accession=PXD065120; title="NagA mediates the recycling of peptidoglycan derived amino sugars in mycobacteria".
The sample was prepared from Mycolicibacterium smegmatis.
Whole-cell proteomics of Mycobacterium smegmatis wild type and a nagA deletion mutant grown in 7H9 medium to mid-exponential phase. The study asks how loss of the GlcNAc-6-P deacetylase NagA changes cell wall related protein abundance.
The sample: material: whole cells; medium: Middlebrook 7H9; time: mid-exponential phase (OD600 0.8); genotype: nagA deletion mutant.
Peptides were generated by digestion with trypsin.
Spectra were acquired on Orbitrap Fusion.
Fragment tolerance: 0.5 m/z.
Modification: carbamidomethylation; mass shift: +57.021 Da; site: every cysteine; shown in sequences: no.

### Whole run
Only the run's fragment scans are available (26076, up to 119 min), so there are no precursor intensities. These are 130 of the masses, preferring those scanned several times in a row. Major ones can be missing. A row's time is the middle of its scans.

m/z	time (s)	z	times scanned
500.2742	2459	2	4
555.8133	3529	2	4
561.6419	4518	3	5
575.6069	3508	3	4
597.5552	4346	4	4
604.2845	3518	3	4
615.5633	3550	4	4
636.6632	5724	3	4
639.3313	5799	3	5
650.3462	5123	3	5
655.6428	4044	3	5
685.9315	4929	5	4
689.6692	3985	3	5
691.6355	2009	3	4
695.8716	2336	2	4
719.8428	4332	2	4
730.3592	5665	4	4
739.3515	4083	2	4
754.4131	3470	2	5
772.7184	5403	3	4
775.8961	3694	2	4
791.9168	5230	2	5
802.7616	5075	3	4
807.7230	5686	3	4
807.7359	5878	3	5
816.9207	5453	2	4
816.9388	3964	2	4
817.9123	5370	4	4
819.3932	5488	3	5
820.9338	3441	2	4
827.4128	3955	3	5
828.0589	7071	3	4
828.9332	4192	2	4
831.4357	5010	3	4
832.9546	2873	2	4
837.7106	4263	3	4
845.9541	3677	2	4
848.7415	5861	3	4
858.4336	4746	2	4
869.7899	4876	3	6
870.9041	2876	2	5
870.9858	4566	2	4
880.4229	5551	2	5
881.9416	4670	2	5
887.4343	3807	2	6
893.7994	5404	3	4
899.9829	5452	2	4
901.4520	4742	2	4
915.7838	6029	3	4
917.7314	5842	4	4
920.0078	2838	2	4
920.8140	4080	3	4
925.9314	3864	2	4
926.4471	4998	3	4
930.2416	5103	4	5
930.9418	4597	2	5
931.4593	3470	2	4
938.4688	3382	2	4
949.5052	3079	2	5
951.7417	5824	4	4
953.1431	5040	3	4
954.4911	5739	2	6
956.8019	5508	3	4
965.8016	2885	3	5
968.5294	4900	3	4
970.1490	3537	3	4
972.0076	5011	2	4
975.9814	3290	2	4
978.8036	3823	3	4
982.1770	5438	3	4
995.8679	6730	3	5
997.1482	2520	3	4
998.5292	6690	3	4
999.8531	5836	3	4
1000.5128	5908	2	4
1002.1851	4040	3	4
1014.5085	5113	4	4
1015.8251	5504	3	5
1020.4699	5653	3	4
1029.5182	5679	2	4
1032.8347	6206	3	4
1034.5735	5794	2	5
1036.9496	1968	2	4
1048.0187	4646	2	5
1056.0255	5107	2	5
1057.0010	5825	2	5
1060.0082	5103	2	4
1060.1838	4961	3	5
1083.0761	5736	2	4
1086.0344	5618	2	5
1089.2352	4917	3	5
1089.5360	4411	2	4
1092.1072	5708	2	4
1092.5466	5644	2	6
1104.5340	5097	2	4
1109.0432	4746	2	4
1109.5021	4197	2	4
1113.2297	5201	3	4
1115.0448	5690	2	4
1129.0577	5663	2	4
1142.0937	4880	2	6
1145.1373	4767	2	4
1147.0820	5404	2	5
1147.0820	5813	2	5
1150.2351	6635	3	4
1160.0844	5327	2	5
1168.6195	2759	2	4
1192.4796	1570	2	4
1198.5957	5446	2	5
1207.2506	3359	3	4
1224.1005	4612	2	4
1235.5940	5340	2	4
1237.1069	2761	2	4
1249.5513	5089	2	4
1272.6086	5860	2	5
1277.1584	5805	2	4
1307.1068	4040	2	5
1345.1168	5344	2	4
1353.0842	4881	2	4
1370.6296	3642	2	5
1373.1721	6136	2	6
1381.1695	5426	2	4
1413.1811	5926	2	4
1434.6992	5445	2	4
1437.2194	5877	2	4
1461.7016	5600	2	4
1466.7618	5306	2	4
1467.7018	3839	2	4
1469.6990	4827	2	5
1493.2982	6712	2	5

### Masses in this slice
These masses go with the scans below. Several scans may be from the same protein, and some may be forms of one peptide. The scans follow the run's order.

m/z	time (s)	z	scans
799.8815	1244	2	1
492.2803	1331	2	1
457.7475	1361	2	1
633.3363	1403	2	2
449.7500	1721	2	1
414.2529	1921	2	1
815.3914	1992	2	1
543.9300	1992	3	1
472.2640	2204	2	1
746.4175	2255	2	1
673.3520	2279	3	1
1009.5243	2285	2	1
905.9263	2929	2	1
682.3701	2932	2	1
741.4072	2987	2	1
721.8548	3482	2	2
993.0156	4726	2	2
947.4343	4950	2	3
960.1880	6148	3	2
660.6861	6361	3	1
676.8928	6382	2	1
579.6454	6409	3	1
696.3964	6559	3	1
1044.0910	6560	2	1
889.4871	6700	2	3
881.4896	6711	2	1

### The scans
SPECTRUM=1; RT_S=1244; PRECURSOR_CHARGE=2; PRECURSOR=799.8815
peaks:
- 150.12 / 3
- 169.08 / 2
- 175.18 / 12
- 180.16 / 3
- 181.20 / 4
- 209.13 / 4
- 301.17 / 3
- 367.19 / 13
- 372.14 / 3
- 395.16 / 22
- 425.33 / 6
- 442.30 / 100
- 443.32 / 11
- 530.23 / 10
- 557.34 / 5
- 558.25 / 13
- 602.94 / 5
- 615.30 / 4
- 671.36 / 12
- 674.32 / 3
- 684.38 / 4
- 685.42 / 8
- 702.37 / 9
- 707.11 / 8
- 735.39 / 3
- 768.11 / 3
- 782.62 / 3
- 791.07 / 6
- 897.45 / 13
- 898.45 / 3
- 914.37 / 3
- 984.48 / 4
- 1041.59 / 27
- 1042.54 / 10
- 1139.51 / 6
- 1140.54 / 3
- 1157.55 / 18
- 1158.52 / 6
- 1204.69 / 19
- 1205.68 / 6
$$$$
Ranked matches:
#1 GEAHYGSPDKDPAVR [99%]
From: FO synthase (MSMEG_5126, A0R2I4)
Fragment ions:
  175.18 y1+
  442.30 y4+
  557.34 y5+
  685.42 y6+
  897.45 y8+
  984.48 y9+
  1041.59 y10+
  1204.69 y11+
  602.94 y11++
  671.36 y12++
  707.11 y13++
  395.16 b4+
  558.25 b5+
  615.30 b6+
  702.37 b7+
  914.37 b9+
  1042.54 b10+
  1157.55 b11+
  425.33 y4-NH3+
  169.08 b2-H2O+
  684.38 b7-H2O+
  1139.51 b11-H2O+
  367.19 a4+
  530.23 a5+
  674.32 a7+
  791.07 p-H2O++
  443.32 y4+ M+1
  898.45 y8+ M+1
  1158.52 b11+ M+1
  1205.68 y11+ M+1

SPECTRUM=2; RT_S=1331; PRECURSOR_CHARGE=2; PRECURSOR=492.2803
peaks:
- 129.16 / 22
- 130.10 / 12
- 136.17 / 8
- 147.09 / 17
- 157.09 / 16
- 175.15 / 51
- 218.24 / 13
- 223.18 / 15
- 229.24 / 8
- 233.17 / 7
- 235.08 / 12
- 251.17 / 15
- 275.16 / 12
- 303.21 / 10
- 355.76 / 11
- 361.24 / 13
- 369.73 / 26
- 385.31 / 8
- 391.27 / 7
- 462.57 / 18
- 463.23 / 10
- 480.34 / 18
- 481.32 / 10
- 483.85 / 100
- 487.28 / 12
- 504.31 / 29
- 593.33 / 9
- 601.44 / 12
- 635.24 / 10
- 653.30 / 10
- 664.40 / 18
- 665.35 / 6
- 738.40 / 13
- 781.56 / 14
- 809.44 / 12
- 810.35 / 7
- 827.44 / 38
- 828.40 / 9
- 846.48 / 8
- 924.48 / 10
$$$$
Ranked matches:
#1 RYALPHAR [99%]
From: ATP-dependent Clp protease proteolytic subunit (clpP, A0R198)
Fragment ions:
  175.15 y1+
  480.34 y4+
  593.33 y5+
  664.40 y6+
  827.44 y7+
  391.27 b3+
  504.31 b4+
  601.44 b5+
  738.40 b6+
  369.73 b6++
  809.44 b7+
  157.09 y1-H2O+
  229.24 y2-NH3+
  463.23 y4-NH3+
  303.21 b2-NH3+
  487.28 b4-NH3+
  129.16 a1+
  136.17 Y immonium
  665.35 y6+ M+1
  828.40 y7+ M+1

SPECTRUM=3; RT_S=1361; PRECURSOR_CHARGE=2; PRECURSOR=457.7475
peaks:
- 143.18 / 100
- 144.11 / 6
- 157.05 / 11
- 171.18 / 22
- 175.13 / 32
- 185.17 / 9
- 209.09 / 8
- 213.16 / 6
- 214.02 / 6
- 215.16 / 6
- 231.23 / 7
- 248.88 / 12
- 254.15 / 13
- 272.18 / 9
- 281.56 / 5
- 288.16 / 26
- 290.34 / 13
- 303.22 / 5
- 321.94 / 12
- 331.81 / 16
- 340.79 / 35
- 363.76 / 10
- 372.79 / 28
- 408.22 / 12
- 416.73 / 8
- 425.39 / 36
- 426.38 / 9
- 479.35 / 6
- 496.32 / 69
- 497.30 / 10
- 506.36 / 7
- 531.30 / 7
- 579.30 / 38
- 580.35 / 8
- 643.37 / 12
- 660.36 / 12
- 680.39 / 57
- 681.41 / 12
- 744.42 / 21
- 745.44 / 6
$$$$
Ranked matches:
#1 GLTM[Oxidation]AHLR [99%]
From: Phenylalanine--tRNA ligase alpha subunit (pheS, I7FN65)
Fragment ions:
  175.13 y1+
  288.16 y2+
  425.39 y3+
  496.32 y4+
  248.88 y4++
  643.37 y5+
  744.42 y6+
  372.79 y6++
  171.18 b2+
  272.18 b3+
  157.05 y1-H2O+
  408.22 y3-NH3+
  479.35 y4-NH3+
  363.76 y6-H2O++
  254.15 b3-H2O+
  143.18 a2+
  426.38 y3+ M+1
  497.30 y4+ M+1
  745.44 y6+ M+1

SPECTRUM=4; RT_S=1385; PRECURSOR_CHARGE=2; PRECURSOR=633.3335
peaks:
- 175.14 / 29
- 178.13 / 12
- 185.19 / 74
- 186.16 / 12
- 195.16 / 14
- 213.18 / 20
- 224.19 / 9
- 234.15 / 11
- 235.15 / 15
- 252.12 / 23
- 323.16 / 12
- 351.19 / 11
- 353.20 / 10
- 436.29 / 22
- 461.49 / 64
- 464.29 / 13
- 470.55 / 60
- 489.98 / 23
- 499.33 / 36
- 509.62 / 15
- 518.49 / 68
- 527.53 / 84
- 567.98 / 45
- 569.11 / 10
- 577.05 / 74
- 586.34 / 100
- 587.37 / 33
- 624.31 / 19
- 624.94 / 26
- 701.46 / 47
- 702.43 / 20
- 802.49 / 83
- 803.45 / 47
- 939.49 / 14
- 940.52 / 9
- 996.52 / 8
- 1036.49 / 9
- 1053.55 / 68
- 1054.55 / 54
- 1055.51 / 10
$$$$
Ranked matches:
#1 IVGGHTDSPNLR [99%]
From: Probable M18 family aminopeptidase 2 (apeB, I7FLC6)
Fragment ions:
  175.14 y1+
  499.33 y4+
  586.34 y5+
  701.46 y6+
  351.19 y6++
  802.49 y7+
  939.49 y8+
  470.55 y8++
  996.52 y9+
  1053.55 y10+
  527.53 y10++
  577.05 y11++
  213.18 b2+
  464.29 b5+
  1036.49 y10-NH3+
  195.16 b2-H2O+
  252.12 b3-H2O+
  185.19 a2+
  436.29 a5+
  489.98 b10++ or y9-H2O++
  624.31 p-H2O++
  587.37 y5+ M+1
  702.43 y6+ M+1
  803.45 y7+ M+1
  940.52 y8+ M+1
  1054.55 y10+ M+1

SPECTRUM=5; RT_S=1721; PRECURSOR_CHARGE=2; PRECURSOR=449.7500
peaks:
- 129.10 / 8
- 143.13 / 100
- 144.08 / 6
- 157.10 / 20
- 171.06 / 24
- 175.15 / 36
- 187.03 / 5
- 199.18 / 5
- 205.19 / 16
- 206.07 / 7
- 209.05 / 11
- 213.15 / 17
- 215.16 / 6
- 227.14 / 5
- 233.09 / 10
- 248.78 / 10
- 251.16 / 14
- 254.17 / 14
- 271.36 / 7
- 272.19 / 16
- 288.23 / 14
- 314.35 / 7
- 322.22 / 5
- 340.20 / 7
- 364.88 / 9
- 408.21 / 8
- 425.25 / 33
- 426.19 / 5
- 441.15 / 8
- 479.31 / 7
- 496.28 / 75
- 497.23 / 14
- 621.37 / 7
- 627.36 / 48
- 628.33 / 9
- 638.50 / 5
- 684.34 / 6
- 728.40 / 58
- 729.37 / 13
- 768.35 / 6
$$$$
Against scan 3, this peptide measures about 16.00 Da lighter. Shared peaks include scan 3's b2+, b3+, y1+, y2+, y3+, y4+ and y4++. Moved by the same mass, divided by the ion's charge: scan 3's y5+ to 627.36, y6+ to 728.40, y6++ to 364.88.
Ranked matches:
#1 GLTMAHLR [99%]
From: Phenylalanine--tRNA ligase alpha subunit (pheS, I7FN65)
Fragment ions:
  175.15 y1+
  288.23 y2+
  425.25 y3+
  496.28 y4+
  248.78 y4++
  627.36 y5+
  314.35 y5++
  728.40 y6+
  364.88 y6++
  171.06 b2+
  272.19 b3+
  157.10 y1-H2O+
  408.21 y3-NH3+
  479.31 y4-NH3+
  254.17 b3-H2O+
  143.13 a2+
  426.19 y3+ M+1
  497.23 y4+ M+1
  628.33 y5+ M+1
  729.37 y6+ M+1

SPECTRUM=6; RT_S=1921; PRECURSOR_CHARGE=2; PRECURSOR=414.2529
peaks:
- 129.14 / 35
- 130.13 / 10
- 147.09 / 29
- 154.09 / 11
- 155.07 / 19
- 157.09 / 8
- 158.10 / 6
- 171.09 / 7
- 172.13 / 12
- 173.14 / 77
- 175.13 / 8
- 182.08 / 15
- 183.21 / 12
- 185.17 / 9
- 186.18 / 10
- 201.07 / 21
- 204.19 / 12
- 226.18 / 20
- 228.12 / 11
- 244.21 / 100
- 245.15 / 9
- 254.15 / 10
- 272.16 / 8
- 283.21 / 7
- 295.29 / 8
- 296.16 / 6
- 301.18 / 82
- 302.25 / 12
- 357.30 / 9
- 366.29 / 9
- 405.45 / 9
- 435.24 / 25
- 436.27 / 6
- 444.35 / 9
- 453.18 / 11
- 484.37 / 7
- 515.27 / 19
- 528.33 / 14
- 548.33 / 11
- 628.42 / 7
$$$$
Ranked matches:
#1 QALASLPK [99%]
From: Phenylalanine--tRNA ligase alpha subunit (pheS, I7FN65)
Fragment ions:
  147.09 y1+
  244.21 y2+
  357.30 y3+
  444.35 y4+
  515.27 y5+
  628.42 y6+
  129.14 y1-H2O+
  226.18 y2-H2O+
  182.08 b2-H2O+
  295.29 b3-H2O+
  366.29 b4-H2O+
  453.18 b5-H2O+
  172.13 a2+
  405.45 p-H2O++

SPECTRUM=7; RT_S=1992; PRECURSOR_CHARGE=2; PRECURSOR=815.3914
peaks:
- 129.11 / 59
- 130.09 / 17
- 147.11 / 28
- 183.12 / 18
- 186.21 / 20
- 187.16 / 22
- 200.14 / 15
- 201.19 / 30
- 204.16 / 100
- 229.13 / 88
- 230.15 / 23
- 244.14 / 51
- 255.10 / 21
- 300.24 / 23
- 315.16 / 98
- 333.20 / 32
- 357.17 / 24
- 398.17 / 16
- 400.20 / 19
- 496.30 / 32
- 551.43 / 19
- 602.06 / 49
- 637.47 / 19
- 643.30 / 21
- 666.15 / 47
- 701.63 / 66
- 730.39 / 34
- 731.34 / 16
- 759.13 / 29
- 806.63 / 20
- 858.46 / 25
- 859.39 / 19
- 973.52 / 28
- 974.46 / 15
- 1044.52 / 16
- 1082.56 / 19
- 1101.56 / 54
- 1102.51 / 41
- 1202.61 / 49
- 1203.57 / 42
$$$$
Ranked matches:
#1 LDAGATGADKSFYEGK [99%]
From: Broad-specificity linear acyl-CoA dehydrogenase FadE5 (fadE5, Q3L887)
Fragment ions:
  147.11 y1+
  204.16 y2+
  333.20 y3+
  496.30 y4+
  643.30 y5+
  730.39 y6+
  858.46 y7+
  973.52 y8+
  1044.52 y9+
  1101.56 y10+
  551.43 y10++
  1202.61 y11+
  602.06 y11++
  637.47 y12++
  666.15 y13++
  701.63 y14++
  759.13 y15++
  229.13 b2+
  300.24 b3+
  357.17 b4+
  129.11 y1-H2O+
  186.21 y2-H2O+
  187.16 y2-NH3+
  315.16 y3-H2O+
  201.19 a2+
  400.20 a5+
  806.63 p-H2O++
  731.34 y6+ M+1
  974.46 y8+ M+1
  1102.51 y10+ M+1
  1203.57 y11+ M+1

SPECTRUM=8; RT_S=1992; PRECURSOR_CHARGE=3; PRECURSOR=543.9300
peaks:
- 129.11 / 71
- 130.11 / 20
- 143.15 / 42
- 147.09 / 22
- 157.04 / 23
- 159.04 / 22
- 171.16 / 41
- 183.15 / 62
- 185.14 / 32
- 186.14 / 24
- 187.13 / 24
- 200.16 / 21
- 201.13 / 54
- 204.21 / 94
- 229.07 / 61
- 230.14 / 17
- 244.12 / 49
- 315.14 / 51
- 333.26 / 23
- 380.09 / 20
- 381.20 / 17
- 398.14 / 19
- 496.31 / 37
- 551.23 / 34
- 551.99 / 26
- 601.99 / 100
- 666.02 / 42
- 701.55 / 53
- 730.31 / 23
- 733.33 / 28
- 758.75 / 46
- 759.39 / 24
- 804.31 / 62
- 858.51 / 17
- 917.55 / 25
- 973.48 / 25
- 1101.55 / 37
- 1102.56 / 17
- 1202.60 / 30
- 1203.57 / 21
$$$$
The same neutral mass as scan 7, in a different charge state and at about the same time. Recurring here: scan 7's y8+, y10+, y10++, y11+, y11++, y13++, y14++ and y15++.
Ranked matches:
#1 LDAGATGADKSFYEGK [99%]
From: Broad-specificity linear acyl-CoA dehydrogenase FadE5 (fadE5, Q3L887)
Fragment ions:
  147.09 y1+
  204.21 y2+
  333.26 y3+
  496.31 y4+
  730.31 y6+
  858.51 y7+
  973.48 y8+
  1101.55 y10+
  551.23 y10++
  1202.60 y11+
  601.99 y11++
  666.02 y13++
  701.55 y14++
  758.75 y15++
  229.07 b2+
  129.11 y1-H2O+
  187.13 y2-NH3+
  733.33 b15-H2O++
  201.13 a2+
  1102.56 y10+ M+1
  1203.57 y11+ M+1

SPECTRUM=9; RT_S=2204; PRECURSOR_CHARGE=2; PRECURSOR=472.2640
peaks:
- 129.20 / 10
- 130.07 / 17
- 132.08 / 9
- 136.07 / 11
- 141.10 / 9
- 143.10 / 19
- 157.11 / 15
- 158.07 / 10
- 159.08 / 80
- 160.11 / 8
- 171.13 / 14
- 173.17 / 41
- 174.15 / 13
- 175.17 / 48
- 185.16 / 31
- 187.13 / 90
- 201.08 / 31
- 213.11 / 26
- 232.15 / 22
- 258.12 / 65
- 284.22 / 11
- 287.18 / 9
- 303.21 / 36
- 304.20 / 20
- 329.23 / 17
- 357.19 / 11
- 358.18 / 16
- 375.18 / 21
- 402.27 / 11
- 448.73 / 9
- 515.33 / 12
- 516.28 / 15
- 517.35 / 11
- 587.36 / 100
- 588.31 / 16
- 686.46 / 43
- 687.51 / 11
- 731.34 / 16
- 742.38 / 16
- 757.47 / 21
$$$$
Ranked matches:
#1 DAAVLVAER [99%]
From: Phenylalanine--tRNA ligase alpha subunit (pheS, I7FN65)
Fragment ions:
  175.17 y1+
  304.20 y2+
  375.18 y3+
  587.36 y5+
  686.46 y6+
  757.47 y7+
  187.13 b2+
  258.12 b3+
  357.19 b4+
  157.11 y1-H2O+
  287.18 y2-NH3+
  358.18 y3-NH3+
  159.08 a2+
  329.23 a4+
  588.31 y5+ M+1
  687.51 y6+ M+1

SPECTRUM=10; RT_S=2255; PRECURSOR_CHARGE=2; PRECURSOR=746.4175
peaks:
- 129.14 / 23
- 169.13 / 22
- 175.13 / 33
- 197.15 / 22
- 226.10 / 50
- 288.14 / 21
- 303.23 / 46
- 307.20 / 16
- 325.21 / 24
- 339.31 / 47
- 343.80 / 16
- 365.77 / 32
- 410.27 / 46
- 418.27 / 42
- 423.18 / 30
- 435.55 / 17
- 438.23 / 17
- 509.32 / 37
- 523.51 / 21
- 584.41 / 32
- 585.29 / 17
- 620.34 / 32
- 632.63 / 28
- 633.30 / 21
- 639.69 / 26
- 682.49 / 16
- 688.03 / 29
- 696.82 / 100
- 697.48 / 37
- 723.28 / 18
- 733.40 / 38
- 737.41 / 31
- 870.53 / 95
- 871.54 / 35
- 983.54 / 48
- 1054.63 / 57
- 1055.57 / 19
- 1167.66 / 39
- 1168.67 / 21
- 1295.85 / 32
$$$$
Ranked matches:
#1 VPQLAIHLSDDRK [99%]
From: Probable M18 family aminopeptidase 2 (apeB, I7FLC6)
Fragment ions:
  303.23 y2+
  418.27 y3+
  620.34 y5+
  733.40 y6+
  870.53 y7+
  435.55 y7++
  983.54 y8+
  1054.63 y9+
  1167.66 y10+
  584.41 y10++
  1295.85 y11+
  696.82 y12++
  197.15 b2+
  325.21 b3+
  438.23 b4+
  509.32 b5+
  129.14 y1-H2O+
  688.03 y12-H2O++
  307.20 b3-H2O+
  169.13 a2+
  410.27 a4+
  737.41 p-H2O++
  871.54 y7+ M+1
  1055.57 y9+ M+1
  1168.67 y10+ M+1

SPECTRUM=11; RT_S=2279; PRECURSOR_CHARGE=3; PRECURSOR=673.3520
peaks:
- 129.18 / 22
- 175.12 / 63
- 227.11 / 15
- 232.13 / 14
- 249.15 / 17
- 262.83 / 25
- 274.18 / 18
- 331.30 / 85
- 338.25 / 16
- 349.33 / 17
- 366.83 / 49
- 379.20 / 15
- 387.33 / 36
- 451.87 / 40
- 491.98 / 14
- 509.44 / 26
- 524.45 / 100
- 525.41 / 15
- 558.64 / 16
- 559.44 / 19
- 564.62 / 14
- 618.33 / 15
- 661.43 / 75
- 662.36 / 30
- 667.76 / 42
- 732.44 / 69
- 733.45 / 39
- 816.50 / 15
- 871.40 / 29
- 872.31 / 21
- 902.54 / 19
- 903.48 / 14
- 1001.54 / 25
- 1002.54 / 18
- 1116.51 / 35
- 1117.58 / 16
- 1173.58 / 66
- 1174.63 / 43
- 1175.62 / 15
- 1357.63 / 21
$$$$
Ranked matches:
#1 LTLRDESADDGIAHHLVR [99%]
From: Probable M18 family aminopeptidase 2 (apeB, I7FLC6)
Fragment ions:
  175.12 y1+
  274.18 y2+
  387.33 y3+
  524.45 y4+
  262.83 y4++
  661.43 y5+
  331.30 y5++
  732.44 y6+
  366.83 y6++
  902.54 y8+
  451.87 y8++
  509.44 y9++
  564.62 y15+++
  1001.54 b9+
  1116.51 b10+
  1173.58 b11+
  1357.63 b13+
  816.50 b15++
  525.41 y4+ M+1
  662.36 y5+ M+1
  733.45 y6+ M+1
  903.48 y8+ M+1
  1002.54 b9+ M+1
  1117.58 b10+ M+1
  1174.63 b11+ M+1

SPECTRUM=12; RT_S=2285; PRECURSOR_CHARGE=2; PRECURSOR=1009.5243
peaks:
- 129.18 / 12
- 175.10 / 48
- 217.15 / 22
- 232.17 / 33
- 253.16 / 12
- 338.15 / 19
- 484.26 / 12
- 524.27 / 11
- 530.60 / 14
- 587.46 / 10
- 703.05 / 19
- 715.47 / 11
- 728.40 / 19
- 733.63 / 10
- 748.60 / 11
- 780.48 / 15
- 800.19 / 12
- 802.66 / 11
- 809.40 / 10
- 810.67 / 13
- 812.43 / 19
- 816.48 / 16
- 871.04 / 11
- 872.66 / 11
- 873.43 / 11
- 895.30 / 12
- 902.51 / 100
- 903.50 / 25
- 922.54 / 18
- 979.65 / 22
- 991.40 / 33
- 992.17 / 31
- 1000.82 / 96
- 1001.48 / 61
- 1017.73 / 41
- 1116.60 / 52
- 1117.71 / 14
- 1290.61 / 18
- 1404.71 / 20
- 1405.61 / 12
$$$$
The same neutral mass as scan 11, at another charge and at about the same time. Recurring here: that scan's b9+, b10+, b15++, y1+, y4+ and y8+.
Ranked matches:
#1 LTLRDESADDGIAHHLVR [99%]
From: Probable M18 family aminopeptidase 2 (apeB, I7FLC6)
Fragment ions:
  175.10 y1+
  524.27 y4+
  902.51 y8+
  1017.73 y9+
  1290.61 y12+
  484.26 b4+
  728.40 b6+
  1001.48 b9+
  1116.60 b10+
  587.46 b11++
  816.48 b15++
  922.54 b17++
  715.47 y6-NH3+
  1000.82 p-H2O++
  903.50 y8+ M+1
  1117.71 b10+ M+1

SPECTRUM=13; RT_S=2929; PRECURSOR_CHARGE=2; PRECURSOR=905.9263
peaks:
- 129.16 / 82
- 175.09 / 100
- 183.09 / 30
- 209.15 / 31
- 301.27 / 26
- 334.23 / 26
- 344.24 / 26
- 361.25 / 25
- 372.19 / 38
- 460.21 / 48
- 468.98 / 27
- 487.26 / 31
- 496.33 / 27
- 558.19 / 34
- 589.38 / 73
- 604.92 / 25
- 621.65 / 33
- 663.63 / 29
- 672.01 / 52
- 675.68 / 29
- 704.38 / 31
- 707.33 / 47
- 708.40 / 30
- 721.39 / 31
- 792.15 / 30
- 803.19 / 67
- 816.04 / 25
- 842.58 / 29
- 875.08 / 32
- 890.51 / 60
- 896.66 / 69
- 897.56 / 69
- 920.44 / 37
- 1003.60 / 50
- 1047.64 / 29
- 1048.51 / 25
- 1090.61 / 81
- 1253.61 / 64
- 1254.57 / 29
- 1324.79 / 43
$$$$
Ranked matches:
#1 KGDADAYSLSVDEVADR [99%]
From: FO synthase (MSMEG_5126, A0R2I4)
Fragment ions:
  175.09 y1+
  361.25 y3+
  460.21 y4+
  589.38 y5+
  704.38 y6+
  890.51 y8+
  1003.60 y9+
  1090.61 y10+
  1253.61 y11+
  1324.79 y12+
  301.27 b3+
  372.19 b4+
  487.26 b5+
  558.19 b6+
  721.39 b7+
  344.24 a4+ or y3-NH3+
  896.66 p-H2O++
  1254.57 y11+ M+1

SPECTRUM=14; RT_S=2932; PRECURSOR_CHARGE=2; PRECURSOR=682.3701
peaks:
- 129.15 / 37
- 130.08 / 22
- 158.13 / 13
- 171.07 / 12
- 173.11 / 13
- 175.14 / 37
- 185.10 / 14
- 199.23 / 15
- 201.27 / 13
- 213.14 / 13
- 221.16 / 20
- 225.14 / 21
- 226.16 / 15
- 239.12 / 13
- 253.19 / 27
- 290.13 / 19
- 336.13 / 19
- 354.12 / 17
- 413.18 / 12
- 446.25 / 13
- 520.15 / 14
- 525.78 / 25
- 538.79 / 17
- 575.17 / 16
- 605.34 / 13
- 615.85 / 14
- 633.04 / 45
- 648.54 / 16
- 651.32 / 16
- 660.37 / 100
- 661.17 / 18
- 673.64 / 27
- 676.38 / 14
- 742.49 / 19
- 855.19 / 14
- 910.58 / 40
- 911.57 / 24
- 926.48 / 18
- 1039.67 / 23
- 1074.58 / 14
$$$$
Relative to scan 10, the neutral mass is about 128.09 Da lighter. Moved by the same mass: that scan's y2+ to 175.14 (y1+ here), y3+ to 290.13 (y2+ here), y6+ to 605.34 (y5+ here), y9+ to 926.48 (y8+ here), y10+ to 1039.67 (y9+ here).
Ranked matches:
#1 VPQLAIHLSDDR [99%]
From: Probable M18 family aminopeptidase 2 (apeB, I7FLC6)
Fragment ions:
  175.14 y1+
  290.13 y2+
  605.34 y5+
  926.48 y8+
  1039.67 y9+
  633.04 y11++
  1074.58 b10+
  158.13 y1-NH3+
  742.49 y6+ or b7-NH3+
  673.64 p-H2O++

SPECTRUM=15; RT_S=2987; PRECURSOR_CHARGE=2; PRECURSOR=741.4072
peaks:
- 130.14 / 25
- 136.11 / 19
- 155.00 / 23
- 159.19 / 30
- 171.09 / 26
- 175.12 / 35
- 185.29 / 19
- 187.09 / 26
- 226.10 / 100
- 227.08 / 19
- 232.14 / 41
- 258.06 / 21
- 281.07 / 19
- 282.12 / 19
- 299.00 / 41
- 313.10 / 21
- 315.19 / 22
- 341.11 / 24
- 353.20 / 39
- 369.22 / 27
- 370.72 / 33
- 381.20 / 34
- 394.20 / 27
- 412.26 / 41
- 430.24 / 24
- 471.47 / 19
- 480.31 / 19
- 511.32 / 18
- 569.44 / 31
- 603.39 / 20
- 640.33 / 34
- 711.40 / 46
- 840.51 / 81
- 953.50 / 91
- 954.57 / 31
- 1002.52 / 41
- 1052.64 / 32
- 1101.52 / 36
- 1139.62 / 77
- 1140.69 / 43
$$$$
Ranked matches:
#1 ATAVSVLEAAGHTVR [99%]
From: Acetyltransferase (MSMEI_2823, I7G0V0)
Fragment ions:
  175.12 y1+
  569.44 y5+
  640.33 y6+
  711.40 y7+
  840.51 y8+
  953.50 y9+
  1052.64 y10+
  1139.62 y11+
  430.24 b5+
  155.00 b2-H2O+
  226.10 b3-H2O+
  412.26 b5-H2O+
  511.32 b6-H2O+
  315.19 a4+
  954.57 y9+ M+1
  1140.69 y11+ M+1

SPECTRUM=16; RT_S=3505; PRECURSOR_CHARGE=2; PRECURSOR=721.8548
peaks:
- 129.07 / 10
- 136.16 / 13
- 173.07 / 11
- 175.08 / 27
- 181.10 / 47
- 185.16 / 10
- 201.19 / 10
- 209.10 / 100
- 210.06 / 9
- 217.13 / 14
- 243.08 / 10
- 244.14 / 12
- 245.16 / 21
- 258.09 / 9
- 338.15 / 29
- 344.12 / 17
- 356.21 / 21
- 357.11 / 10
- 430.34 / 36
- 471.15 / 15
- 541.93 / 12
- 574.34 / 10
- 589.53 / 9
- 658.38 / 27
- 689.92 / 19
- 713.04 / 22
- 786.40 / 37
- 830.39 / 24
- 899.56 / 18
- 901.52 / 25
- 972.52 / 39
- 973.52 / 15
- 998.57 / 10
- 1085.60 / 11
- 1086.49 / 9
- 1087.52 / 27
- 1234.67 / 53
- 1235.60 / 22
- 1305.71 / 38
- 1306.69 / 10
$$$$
Ranked matches:
#1 HAFDAAGDLDALAR [99%]
From: Phenylalanine--tRNA ligase alpha subunit (pheS, I7FN65)
Fragment ions:
  175.08 y1+
  430.34 y4+
  658.38 y6+
  830.39 y8+
  901.52 y9+
  972.52 y10+
  1087.52 y11+
  1234.67 y12+
  1305.71 y13+
  209.10 b2+
  356.21 b3+
  471.15 b4+
  338.15 b3-H2O+
  181.10 a2+
  713.04 p-H2O++
  973.52 y10+ M+1
  1235.60 y12+ M+1
  1306.69 y13+ M+1

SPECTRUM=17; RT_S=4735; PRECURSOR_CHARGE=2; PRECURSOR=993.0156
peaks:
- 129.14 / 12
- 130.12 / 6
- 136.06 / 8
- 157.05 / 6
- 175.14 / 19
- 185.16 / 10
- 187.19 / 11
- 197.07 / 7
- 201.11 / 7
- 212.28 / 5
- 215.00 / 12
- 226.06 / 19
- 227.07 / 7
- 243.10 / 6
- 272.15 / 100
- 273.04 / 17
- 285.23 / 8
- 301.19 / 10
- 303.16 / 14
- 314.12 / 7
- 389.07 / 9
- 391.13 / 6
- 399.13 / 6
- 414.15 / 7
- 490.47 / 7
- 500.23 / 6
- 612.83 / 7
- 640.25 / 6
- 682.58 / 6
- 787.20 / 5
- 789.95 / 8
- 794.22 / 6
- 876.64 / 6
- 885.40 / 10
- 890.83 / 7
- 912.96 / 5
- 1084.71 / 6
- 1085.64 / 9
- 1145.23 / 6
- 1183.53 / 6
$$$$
Ranked matches:
#1 LTAQPQYVQAGAAWIDPR [90%]
From: FO synthase (MSMEG_5126, A0R2I4)
Fragment ions:
  175.14 y1+
  272.15 y2+
  500.23 y4+
  885.40 y8+
  1183.53 y11+
  215.00 b2+
  414.15 b4+
  157.05 y1-H2O+
  197.07 b2-H2O+
  187.19 a2+
  136.06 Y immonium

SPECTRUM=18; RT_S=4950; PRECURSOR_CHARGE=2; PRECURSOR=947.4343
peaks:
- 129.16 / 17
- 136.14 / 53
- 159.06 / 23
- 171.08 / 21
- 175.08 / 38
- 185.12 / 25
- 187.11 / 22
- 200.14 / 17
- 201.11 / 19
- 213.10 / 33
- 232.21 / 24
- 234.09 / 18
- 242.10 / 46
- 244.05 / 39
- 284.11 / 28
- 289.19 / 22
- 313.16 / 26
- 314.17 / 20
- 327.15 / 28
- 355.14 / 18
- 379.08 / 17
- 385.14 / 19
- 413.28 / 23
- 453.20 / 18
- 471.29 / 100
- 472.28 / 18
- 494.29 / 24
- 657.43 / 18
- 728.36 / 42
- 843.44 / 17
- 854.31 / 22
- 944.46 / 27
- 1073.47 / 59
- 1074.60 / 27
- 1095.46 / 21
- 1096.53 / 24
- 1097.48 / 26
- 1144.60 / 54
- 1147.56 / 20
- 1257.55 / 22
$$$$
Ranked matches:
#1 DAGYTELAETDAWPAAGR [99%]
From: Probable M18 family aminopeptidase 2 (apeB, I7FLC6)
Fragment ions:
  175.08 y1+
  232.21 y2+
  471.29 y5+
  657.43 y6+
  728.36 y7+
  843.44 y8+
  944.46 y9+
  1073.47 y10+
  1144.60 y11+
  1257.55 y12+
  854.31 y16++
  187.11 b2+
  244.05 b3+
  453.20 y5-H2O+
  379.08 a4+
  136.14 Y immonium
  472.28 y5+ M+1
  1074.60 y10+ M+1

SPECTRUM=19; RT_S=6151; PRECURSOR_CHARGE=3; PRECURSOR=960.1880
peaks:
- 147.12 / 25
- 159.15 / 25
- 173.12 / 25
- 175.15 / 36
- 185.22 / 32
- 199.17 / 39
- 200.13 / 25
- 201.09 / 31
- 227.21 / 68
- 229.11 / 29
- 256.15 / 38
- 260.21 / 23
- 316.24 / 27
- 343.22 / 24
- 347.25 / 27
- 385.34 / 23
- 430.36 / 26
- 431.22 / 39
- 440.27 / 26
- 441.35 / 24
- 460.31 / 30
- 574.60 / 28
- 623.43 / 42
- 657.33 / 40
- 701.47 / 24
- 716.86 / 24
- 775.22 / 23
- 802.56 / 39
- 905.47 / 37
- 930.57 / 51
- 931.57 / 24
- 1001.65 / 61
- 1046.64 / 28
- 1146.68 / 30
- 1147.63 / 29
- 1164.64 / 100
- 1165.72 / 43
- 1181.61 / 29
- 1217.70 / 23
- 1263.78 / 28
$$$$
Ranked matches:
#1 ILMHQPLGGVTGSAADIAIQAEQFAVIK [90%]
From: ATP-dependent Clp protease proteolytic subunit (clpP, A0R198)
Fragment ions:
  147.12 y1+
  260.21 y2+
  430.36 y4+
  905.47 y8+
  1146.68 y10+
  1217.70 y11+
  227.21 b2+
  623.43 b5+
  1046.64 b10+
  574.60 b11++
  775.22 b16++
  199.17 a2+
  1263.78 a13+

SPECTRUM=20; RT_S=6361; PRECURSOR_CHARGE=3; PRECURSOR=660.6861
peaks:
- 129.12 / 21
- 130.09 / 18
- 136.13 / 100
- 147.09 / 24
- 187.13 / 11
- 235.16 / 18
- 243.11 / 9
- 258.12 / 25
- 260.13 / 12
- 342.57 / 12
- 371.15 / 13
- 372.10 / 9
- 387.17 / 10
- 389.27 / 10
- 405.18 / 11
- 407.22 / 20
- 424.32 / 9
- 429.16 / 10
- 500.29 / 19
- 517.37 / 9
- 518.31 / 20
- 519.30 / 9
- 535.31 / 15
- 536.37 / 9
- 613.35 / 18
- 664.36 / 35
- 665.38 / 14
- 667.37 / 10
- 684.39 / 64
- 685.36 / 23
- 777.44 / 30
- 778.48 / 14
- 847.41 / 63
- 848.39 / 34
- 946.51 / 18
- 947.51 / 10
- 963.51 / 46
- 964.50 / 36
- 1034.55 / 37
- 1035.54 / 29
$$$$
Ranked matches:
#1 DKGQALAYVAGEIEQFIK [99%]
From: Broad-specificity linear acyl-CoA dehydrogenase FadE5 (fadE5, Q3L887)
Fragment ions:
  147.09 y1+
  260.13 y2+
  407.22 y3+
  535.31 y4+
  664.36 y5+
  777.44 y6+
  963.51 y8+
  1034.55 y9+
  429.16 b4+
  500.29 b5+
  613.35 b6+
  847.41 b8+
  424.32 b8++
  946.51 b9+
  129.12 y1-H2O+
  243.11 y2-NH3+
  667.37 b7-NH3+
  389.27 y3-H2O+ or y6++
  684.39 b7+ or y12++
  136.13 Y immonium
  665.38 y5+ M+1
  778.48 y6+ M+1
  848.39 b8+ M+1
  947.51 b9+ M+1
  964.50 y8+ M+1
  1035.54 y9+ M+1

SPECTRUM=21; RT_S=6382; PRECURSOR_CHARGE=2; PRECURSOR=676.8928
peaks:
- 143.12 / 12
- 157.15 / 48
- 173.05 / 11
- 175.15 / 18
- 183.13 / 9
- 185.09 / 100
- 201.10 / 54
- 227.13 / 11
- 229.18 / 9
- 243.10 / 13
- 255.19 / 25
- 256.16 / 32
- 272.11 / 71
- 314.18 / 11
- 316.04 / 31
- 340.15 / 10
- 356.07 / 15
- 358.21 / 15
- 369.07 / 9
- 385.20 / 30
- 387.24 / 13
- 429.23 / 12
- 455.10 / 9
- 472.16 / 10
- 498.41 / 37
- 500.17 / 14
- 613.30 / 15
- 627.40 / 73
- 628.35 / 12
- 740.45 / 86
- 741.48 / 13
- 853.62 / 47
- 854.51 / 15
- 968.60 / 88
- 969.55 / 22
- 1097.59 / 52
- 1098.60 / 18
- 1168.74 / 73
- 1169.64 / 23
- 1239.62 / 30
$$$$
Ranked matches:
#1 LAAEDLLELLPR [99%]
From: GntR family transcriptional regulator (MSMEI_0520, I7G1Z3)
Fragment ions:
  175.15 y1+
  272.11 y2+
  498.41 y4+
  627.40 y5+
  740.45 y6+
  853.62 y7+
  968.60 y8+
  1097.59 y9+
  1168.74 y10+
  1239.62 y11+
  185.09 b2+
  256.16 b3+
  500.17 b5+
  613.30 b6+
  255.19 y2-NH3+
  157.15 a2+
  472.16 a5+
  385.20 y3+ or b4+
  628.35 y5+ M+1
  741.48 y6+ M+1
  854.51 y7+ M+1
  969.55 y8+ M+1
  1098.60 y9+ M+1
  1169.64 y10+ M+1

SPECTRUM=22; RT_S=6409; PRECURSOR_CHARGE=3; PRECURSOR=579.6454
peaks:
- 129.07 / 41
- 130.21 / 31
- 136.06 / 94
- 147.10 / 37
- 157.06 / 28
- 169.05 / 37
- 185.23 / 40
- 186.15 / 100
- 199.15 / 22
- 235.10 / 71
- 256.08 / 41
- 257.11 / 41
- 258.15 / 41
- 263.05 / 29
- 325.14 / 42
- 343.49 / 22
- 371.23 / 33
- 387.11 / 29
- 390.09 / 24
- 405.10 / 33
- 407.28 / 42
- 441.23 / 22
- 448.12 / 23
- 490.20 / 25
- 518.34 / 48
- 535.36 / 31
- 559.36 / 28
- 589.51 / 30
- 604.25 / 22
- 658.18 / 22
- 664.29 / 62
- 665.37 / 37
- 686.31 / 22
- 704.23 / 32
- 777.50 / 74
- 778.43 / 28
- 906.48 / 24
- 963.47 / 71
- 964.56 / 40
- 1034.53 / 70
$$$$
Against scan 20, the neutral mass is about 243.12 Da lighter. The peaks in common include scan 20's y1+, y3+, y4+, y5+, y6+, y8+ and y9+. Shifted by that mass: scan 20's b4+ to 186.15 (b2+ here), b5+ to 257.11 (b3+ here), b8+ to 604.25 (b6+ here).
Ranked matches:
#1 GQALAYVAGEIEQFIK [99%]
From: Broad-specificity linear acyl-CoA dehydrogenase FadE5 (fadE5, Q3L887)
Fragment ions:
  147.10 y1+
  407.28 y3+
  535.36 y4+
  664.29 y5+
  777.50 y6+
  906.48 y7+
  963.47 y8+
  1034.53 y9+
  186.15 b2+
  257.11 b3+
  441.23 b5+
  604.25 b6+
  129.07 y1-H2O+
  169.05 b2-NH3+
  686.31 b7-NH3+
  136.06 Y immonium
  778.43 y6+ M+1
  964.56 y8+ M+1

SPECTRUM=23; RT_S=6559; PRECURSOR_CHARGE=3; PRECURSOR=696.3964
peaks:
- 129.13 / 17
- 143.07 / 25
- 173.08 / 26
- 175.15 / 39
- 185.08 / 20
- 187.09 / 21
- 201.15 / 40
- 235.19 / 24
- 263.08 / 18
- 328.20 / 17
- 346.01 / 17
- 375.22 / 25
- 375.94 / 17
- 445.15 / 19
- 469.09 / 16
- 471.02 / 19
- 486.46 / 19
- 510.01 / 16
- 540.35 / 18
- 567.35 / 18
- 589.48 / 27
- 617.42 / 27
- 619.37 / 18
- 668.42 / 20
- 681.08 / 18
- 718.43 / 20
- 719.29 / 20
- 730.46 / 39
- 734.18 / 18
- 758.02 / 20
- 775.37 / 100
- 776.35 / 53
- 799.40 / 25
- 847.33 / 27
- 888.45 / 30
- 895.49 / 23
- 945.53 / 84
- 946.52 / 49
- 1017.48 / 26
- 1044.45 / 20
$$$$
Ranked matches:
#1 LSIPFTTGLLVGIGETLAER [90%]
From: FO synthase (MSMEG_5126, A0R2I4)
Fragment ions:
  175.15 y1+
  375.22 y3+
  589.48 y5+
  718.43 y6+
  775.37 y7+
  888.45 y8+
  945.53 y9+
  1044.45 y10+
  201.15 b2+
  540.35 b5-H2O+
  799.40 b8-H2O+
  173.08 a2+
  776.35 y7+ M+1
  946.52 y9+ M+1

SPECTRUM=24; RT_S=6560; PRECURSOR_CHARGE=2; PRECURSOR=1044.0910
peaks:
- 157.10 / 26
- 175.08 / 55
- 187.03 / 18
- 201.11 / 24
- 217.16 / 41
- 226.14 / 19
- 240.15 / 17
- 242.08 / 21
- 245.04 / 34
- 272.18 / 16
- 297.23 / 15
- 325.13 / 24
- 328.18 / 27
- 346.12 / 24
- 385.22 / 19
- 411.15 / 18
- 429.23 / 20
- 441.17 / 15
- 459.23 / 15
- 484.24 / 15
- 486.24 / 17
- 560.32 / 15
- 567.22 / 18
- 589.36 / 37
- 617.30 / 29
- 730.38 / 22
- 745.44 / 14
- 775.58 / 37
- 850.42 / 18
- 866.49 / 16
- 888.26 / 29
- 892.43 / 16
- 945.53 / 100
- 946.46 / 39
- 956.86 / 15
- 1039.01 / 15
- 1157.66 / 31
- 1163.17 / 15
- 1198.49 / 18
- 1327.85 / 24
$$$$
Same neutral mass as scan 23, in a different charge state and at about the same time. The peaks in common include that scan's b2+, y1+, y5+, y7+ and y9+.
Ranked matches:
#1 LSIPFTTGLLVGIGETLAER [90%]
From: FO synthase (MSMEG_5126, A0R2I4)
Fragment ions:
  175.08 y1+
  589.36 y5+
  775.58 y7+
  945.53 y9+
  1157.66 y11+
  1327.85 y13+
  201.11 b2+
  411.15 b4+
  157.10 y1-H2O+
  297.23 b3-NH3+
  946.46 y9+ M+1

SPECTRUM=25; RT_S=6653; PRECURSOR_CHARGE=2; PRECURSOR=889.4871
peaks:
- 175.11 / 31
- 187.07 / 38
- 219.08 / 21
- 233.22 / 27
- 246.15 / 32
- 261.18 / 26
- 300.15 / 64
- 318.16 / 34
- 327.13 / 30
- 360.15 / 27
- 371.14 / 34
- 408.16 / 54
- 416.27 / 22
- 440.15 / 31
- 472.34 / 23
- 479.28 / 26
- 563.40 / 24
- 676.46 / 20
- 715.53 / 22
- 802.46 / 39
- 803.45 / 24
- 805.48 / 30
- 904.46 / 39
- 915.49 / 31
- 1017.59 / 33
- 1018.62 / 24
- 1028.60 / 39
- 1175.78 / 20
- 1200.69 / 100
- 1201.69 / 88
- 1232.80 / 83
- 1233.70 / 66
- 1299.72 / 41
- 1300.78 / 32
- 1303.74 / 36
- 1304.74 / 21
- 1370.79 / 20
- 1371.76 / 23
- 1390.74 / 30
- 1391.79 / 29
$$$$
Ranked matches:
#1 FLM[Oxidation]AVGDLLSGWLLAR [99%]
From: Broad-specificity linear acyl-CoA dehydrogenase FadE5 (fadE5, Q3L887)
Fragment ions:
  175.11 y1+
  246.15 y2+
  472.34 y4+
  715.53 y6+
  802.46 y7+
  915.49 y8+
  1028.60 y9+
  1200.69 y11+
  1299.72 y12+
  1370.79 y13+
  261.18 b2+
  408.16 b3+
  479.28 b4+
  563.40 y10-H2O++
  233.22 a2+
  803.45 y7+ M+1
  1201.69 y11+ M+1
  1300.78 y12+ M+1

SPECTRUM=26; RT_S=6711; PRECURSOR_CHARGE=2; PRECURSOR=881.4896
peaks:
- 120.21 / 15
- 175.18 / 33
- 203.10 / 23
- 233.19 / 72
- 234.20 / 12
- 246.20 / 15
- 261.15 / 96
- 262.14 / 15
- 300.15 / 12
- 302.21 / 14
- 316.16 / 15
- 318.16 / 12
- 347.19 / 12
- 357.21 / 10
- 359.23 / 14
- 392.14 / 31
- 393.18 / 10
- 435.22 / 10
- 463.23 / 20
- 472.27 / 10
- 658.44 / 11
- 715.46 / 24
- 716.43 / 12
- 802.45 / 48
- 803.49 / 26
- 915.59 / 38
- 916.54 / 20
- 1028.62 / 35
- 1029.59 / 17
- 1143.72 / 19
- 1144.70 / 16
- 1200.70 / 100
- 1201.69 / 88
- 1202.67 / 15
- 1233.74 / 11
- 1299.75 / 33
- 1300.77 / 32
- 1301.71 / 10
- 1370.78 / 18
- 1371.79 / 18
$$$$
Relative to scan 25, the neutral mass is about 16.00 Da lighter. Shared peaks include scan 25's y4+, y6+, y7+, y8+, y9+, y11+, y12+ and y13+. Moved by the same mass: scan 25's b3+ to 392.14, b4+ to 463.23.
Ranked matches:
#1 FLMAVGDLLSGWLLAR [99%]
From: Broad-specificity linear acyl-CoA dehydrogenase FadE5 (fadE5, Q3L887)
Fragment ions:
  175.18 y1+
  246.20 y2+
  359.23 y3+
  472.27 y4+
  658.44 y5+
  715.46 y6+
  802.45 y7+
  915.59 y8+
  1028.62 y9+
  1143.72 y10+
  1200.70 y11+
  1299.75 y12+
  1370.78 y13+
  261.15 b2+
  392.14 b3+
  463.23 b4+
  233.19 a2+
  435.22 a4+
  393.18 b3+ M+1
  803.49 y7+ M+1
  916.54 y8+ M+1
  1144.70 y10+ M+1
  1201.69 y11+ M+1
  1300.77 y12+ M+1
  1371.79 y13+ M+1

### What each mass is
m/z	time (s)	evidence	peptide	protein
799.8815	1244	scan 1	GEAHYGSPDKDPAVR	FO synthase (A0R2I4)
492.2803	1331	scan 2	RYALPHAR	clpP
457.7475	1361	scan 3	GLTM[Oxidation]AHLR	pheS
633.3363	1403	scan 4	IVGGHTDSPNLR	apeB
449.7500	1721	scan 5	GLTMAHLR	pheS
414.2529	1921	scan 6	QALASLPK	pheS
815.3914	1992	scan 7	LDAGATGADKSFYEGK	fadE5
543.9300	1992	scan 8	LDAGATGADKSFYEGK	fadE5
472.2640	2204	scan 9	DAAVLVAER	pheS
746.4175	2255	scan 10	VPQLAIHLSDDRK	apeB
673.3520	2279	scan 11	LTLRDESADDGIAHHLVR	apeB
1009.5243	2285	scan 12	LTLRDESADDGIAHHLVR	apeB
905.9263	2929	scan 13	KGDADAYSLSVDEVADR	FO synthase (A0R2I4)
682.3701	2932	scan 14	VPQLAIHLSDDR	apeB
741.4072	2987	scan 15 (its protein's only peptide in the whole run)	ATAVSVLEAAGHTVR	Acetyltransferase (I7G0V0) (rests on one peptide)
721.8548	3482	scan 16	HAFDAAGDLDALAR	pheS
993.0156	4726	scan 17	LTAQPQYVQAGAAWIDPR	FO synthase (A0R2I4)
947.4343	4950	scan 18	DAGYTELAETDAWPAAGR	apeB
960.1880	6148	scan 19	ILMHQPLGGVTGSAADIAIQAEQFAVIK	clpP
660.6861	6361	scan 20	DKGQALAYVAGEIEQFIK	fadE5
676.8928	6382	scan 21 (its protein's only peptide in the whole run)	LAAEDLLELLPR	GntR family transcriptional regulator (I7G1Z3) (rests on one peptide)
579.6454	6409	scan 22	GQALAYVAGEIEQFIK	fadE5
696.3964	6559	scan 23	LSIPFTTGLLVGIGETLAER	FO synthase (A0R2I4)
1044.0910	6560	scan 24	LSIPFTTGLLVGIGETLAER	FO synthase (A0R2I4)
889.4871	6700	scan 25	FLM[Oxidation]AVGDLLSGWLLAR	fadE5
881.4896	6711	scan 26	FLMAVGDLLSGWLLAR	fadE5

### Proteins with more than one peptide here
- Scans 1, 13, 17, 23 and 24: 4 peptides of FO synthase (MSMEG_5126, A0R2I4). These scans cover residues 244-258, 268-287, 409-426 and 589-605 of its 874 residues.
- Scans 2 and 19: 2 peptides of ATP-dependent Clp protease proteolytic subunit (clpP, A0R198). These scans cover residues 109-144 of its 203 residues.
- Scans 3, 5, 6, 9 and 16: 4 peptides of Phenylalanine--tRNA ligase alpha subunit (pheS, I7FN65). These scans cover residues 31-44, 61-68, 101-109 and 239-246 of its 356 residues.
- Scans 4, 10, 11, 12, 14 and 18: 5 peptides of Probable M18 family aminopeptidase 2 (apeB, I7FLC6). These scans cover residues 31-48, 72-83, 122-139 and 147-159 of its 421 residues.
- Scans 7, 8, 20, 22, 25 and 26: 4 peptides of Broad-specificity linear acyl-CoA dehydrogenase FadE5 (fadE5, Q3L887). These scans cover residues 465-482, 535-550 and 559-574 of its 611 residues.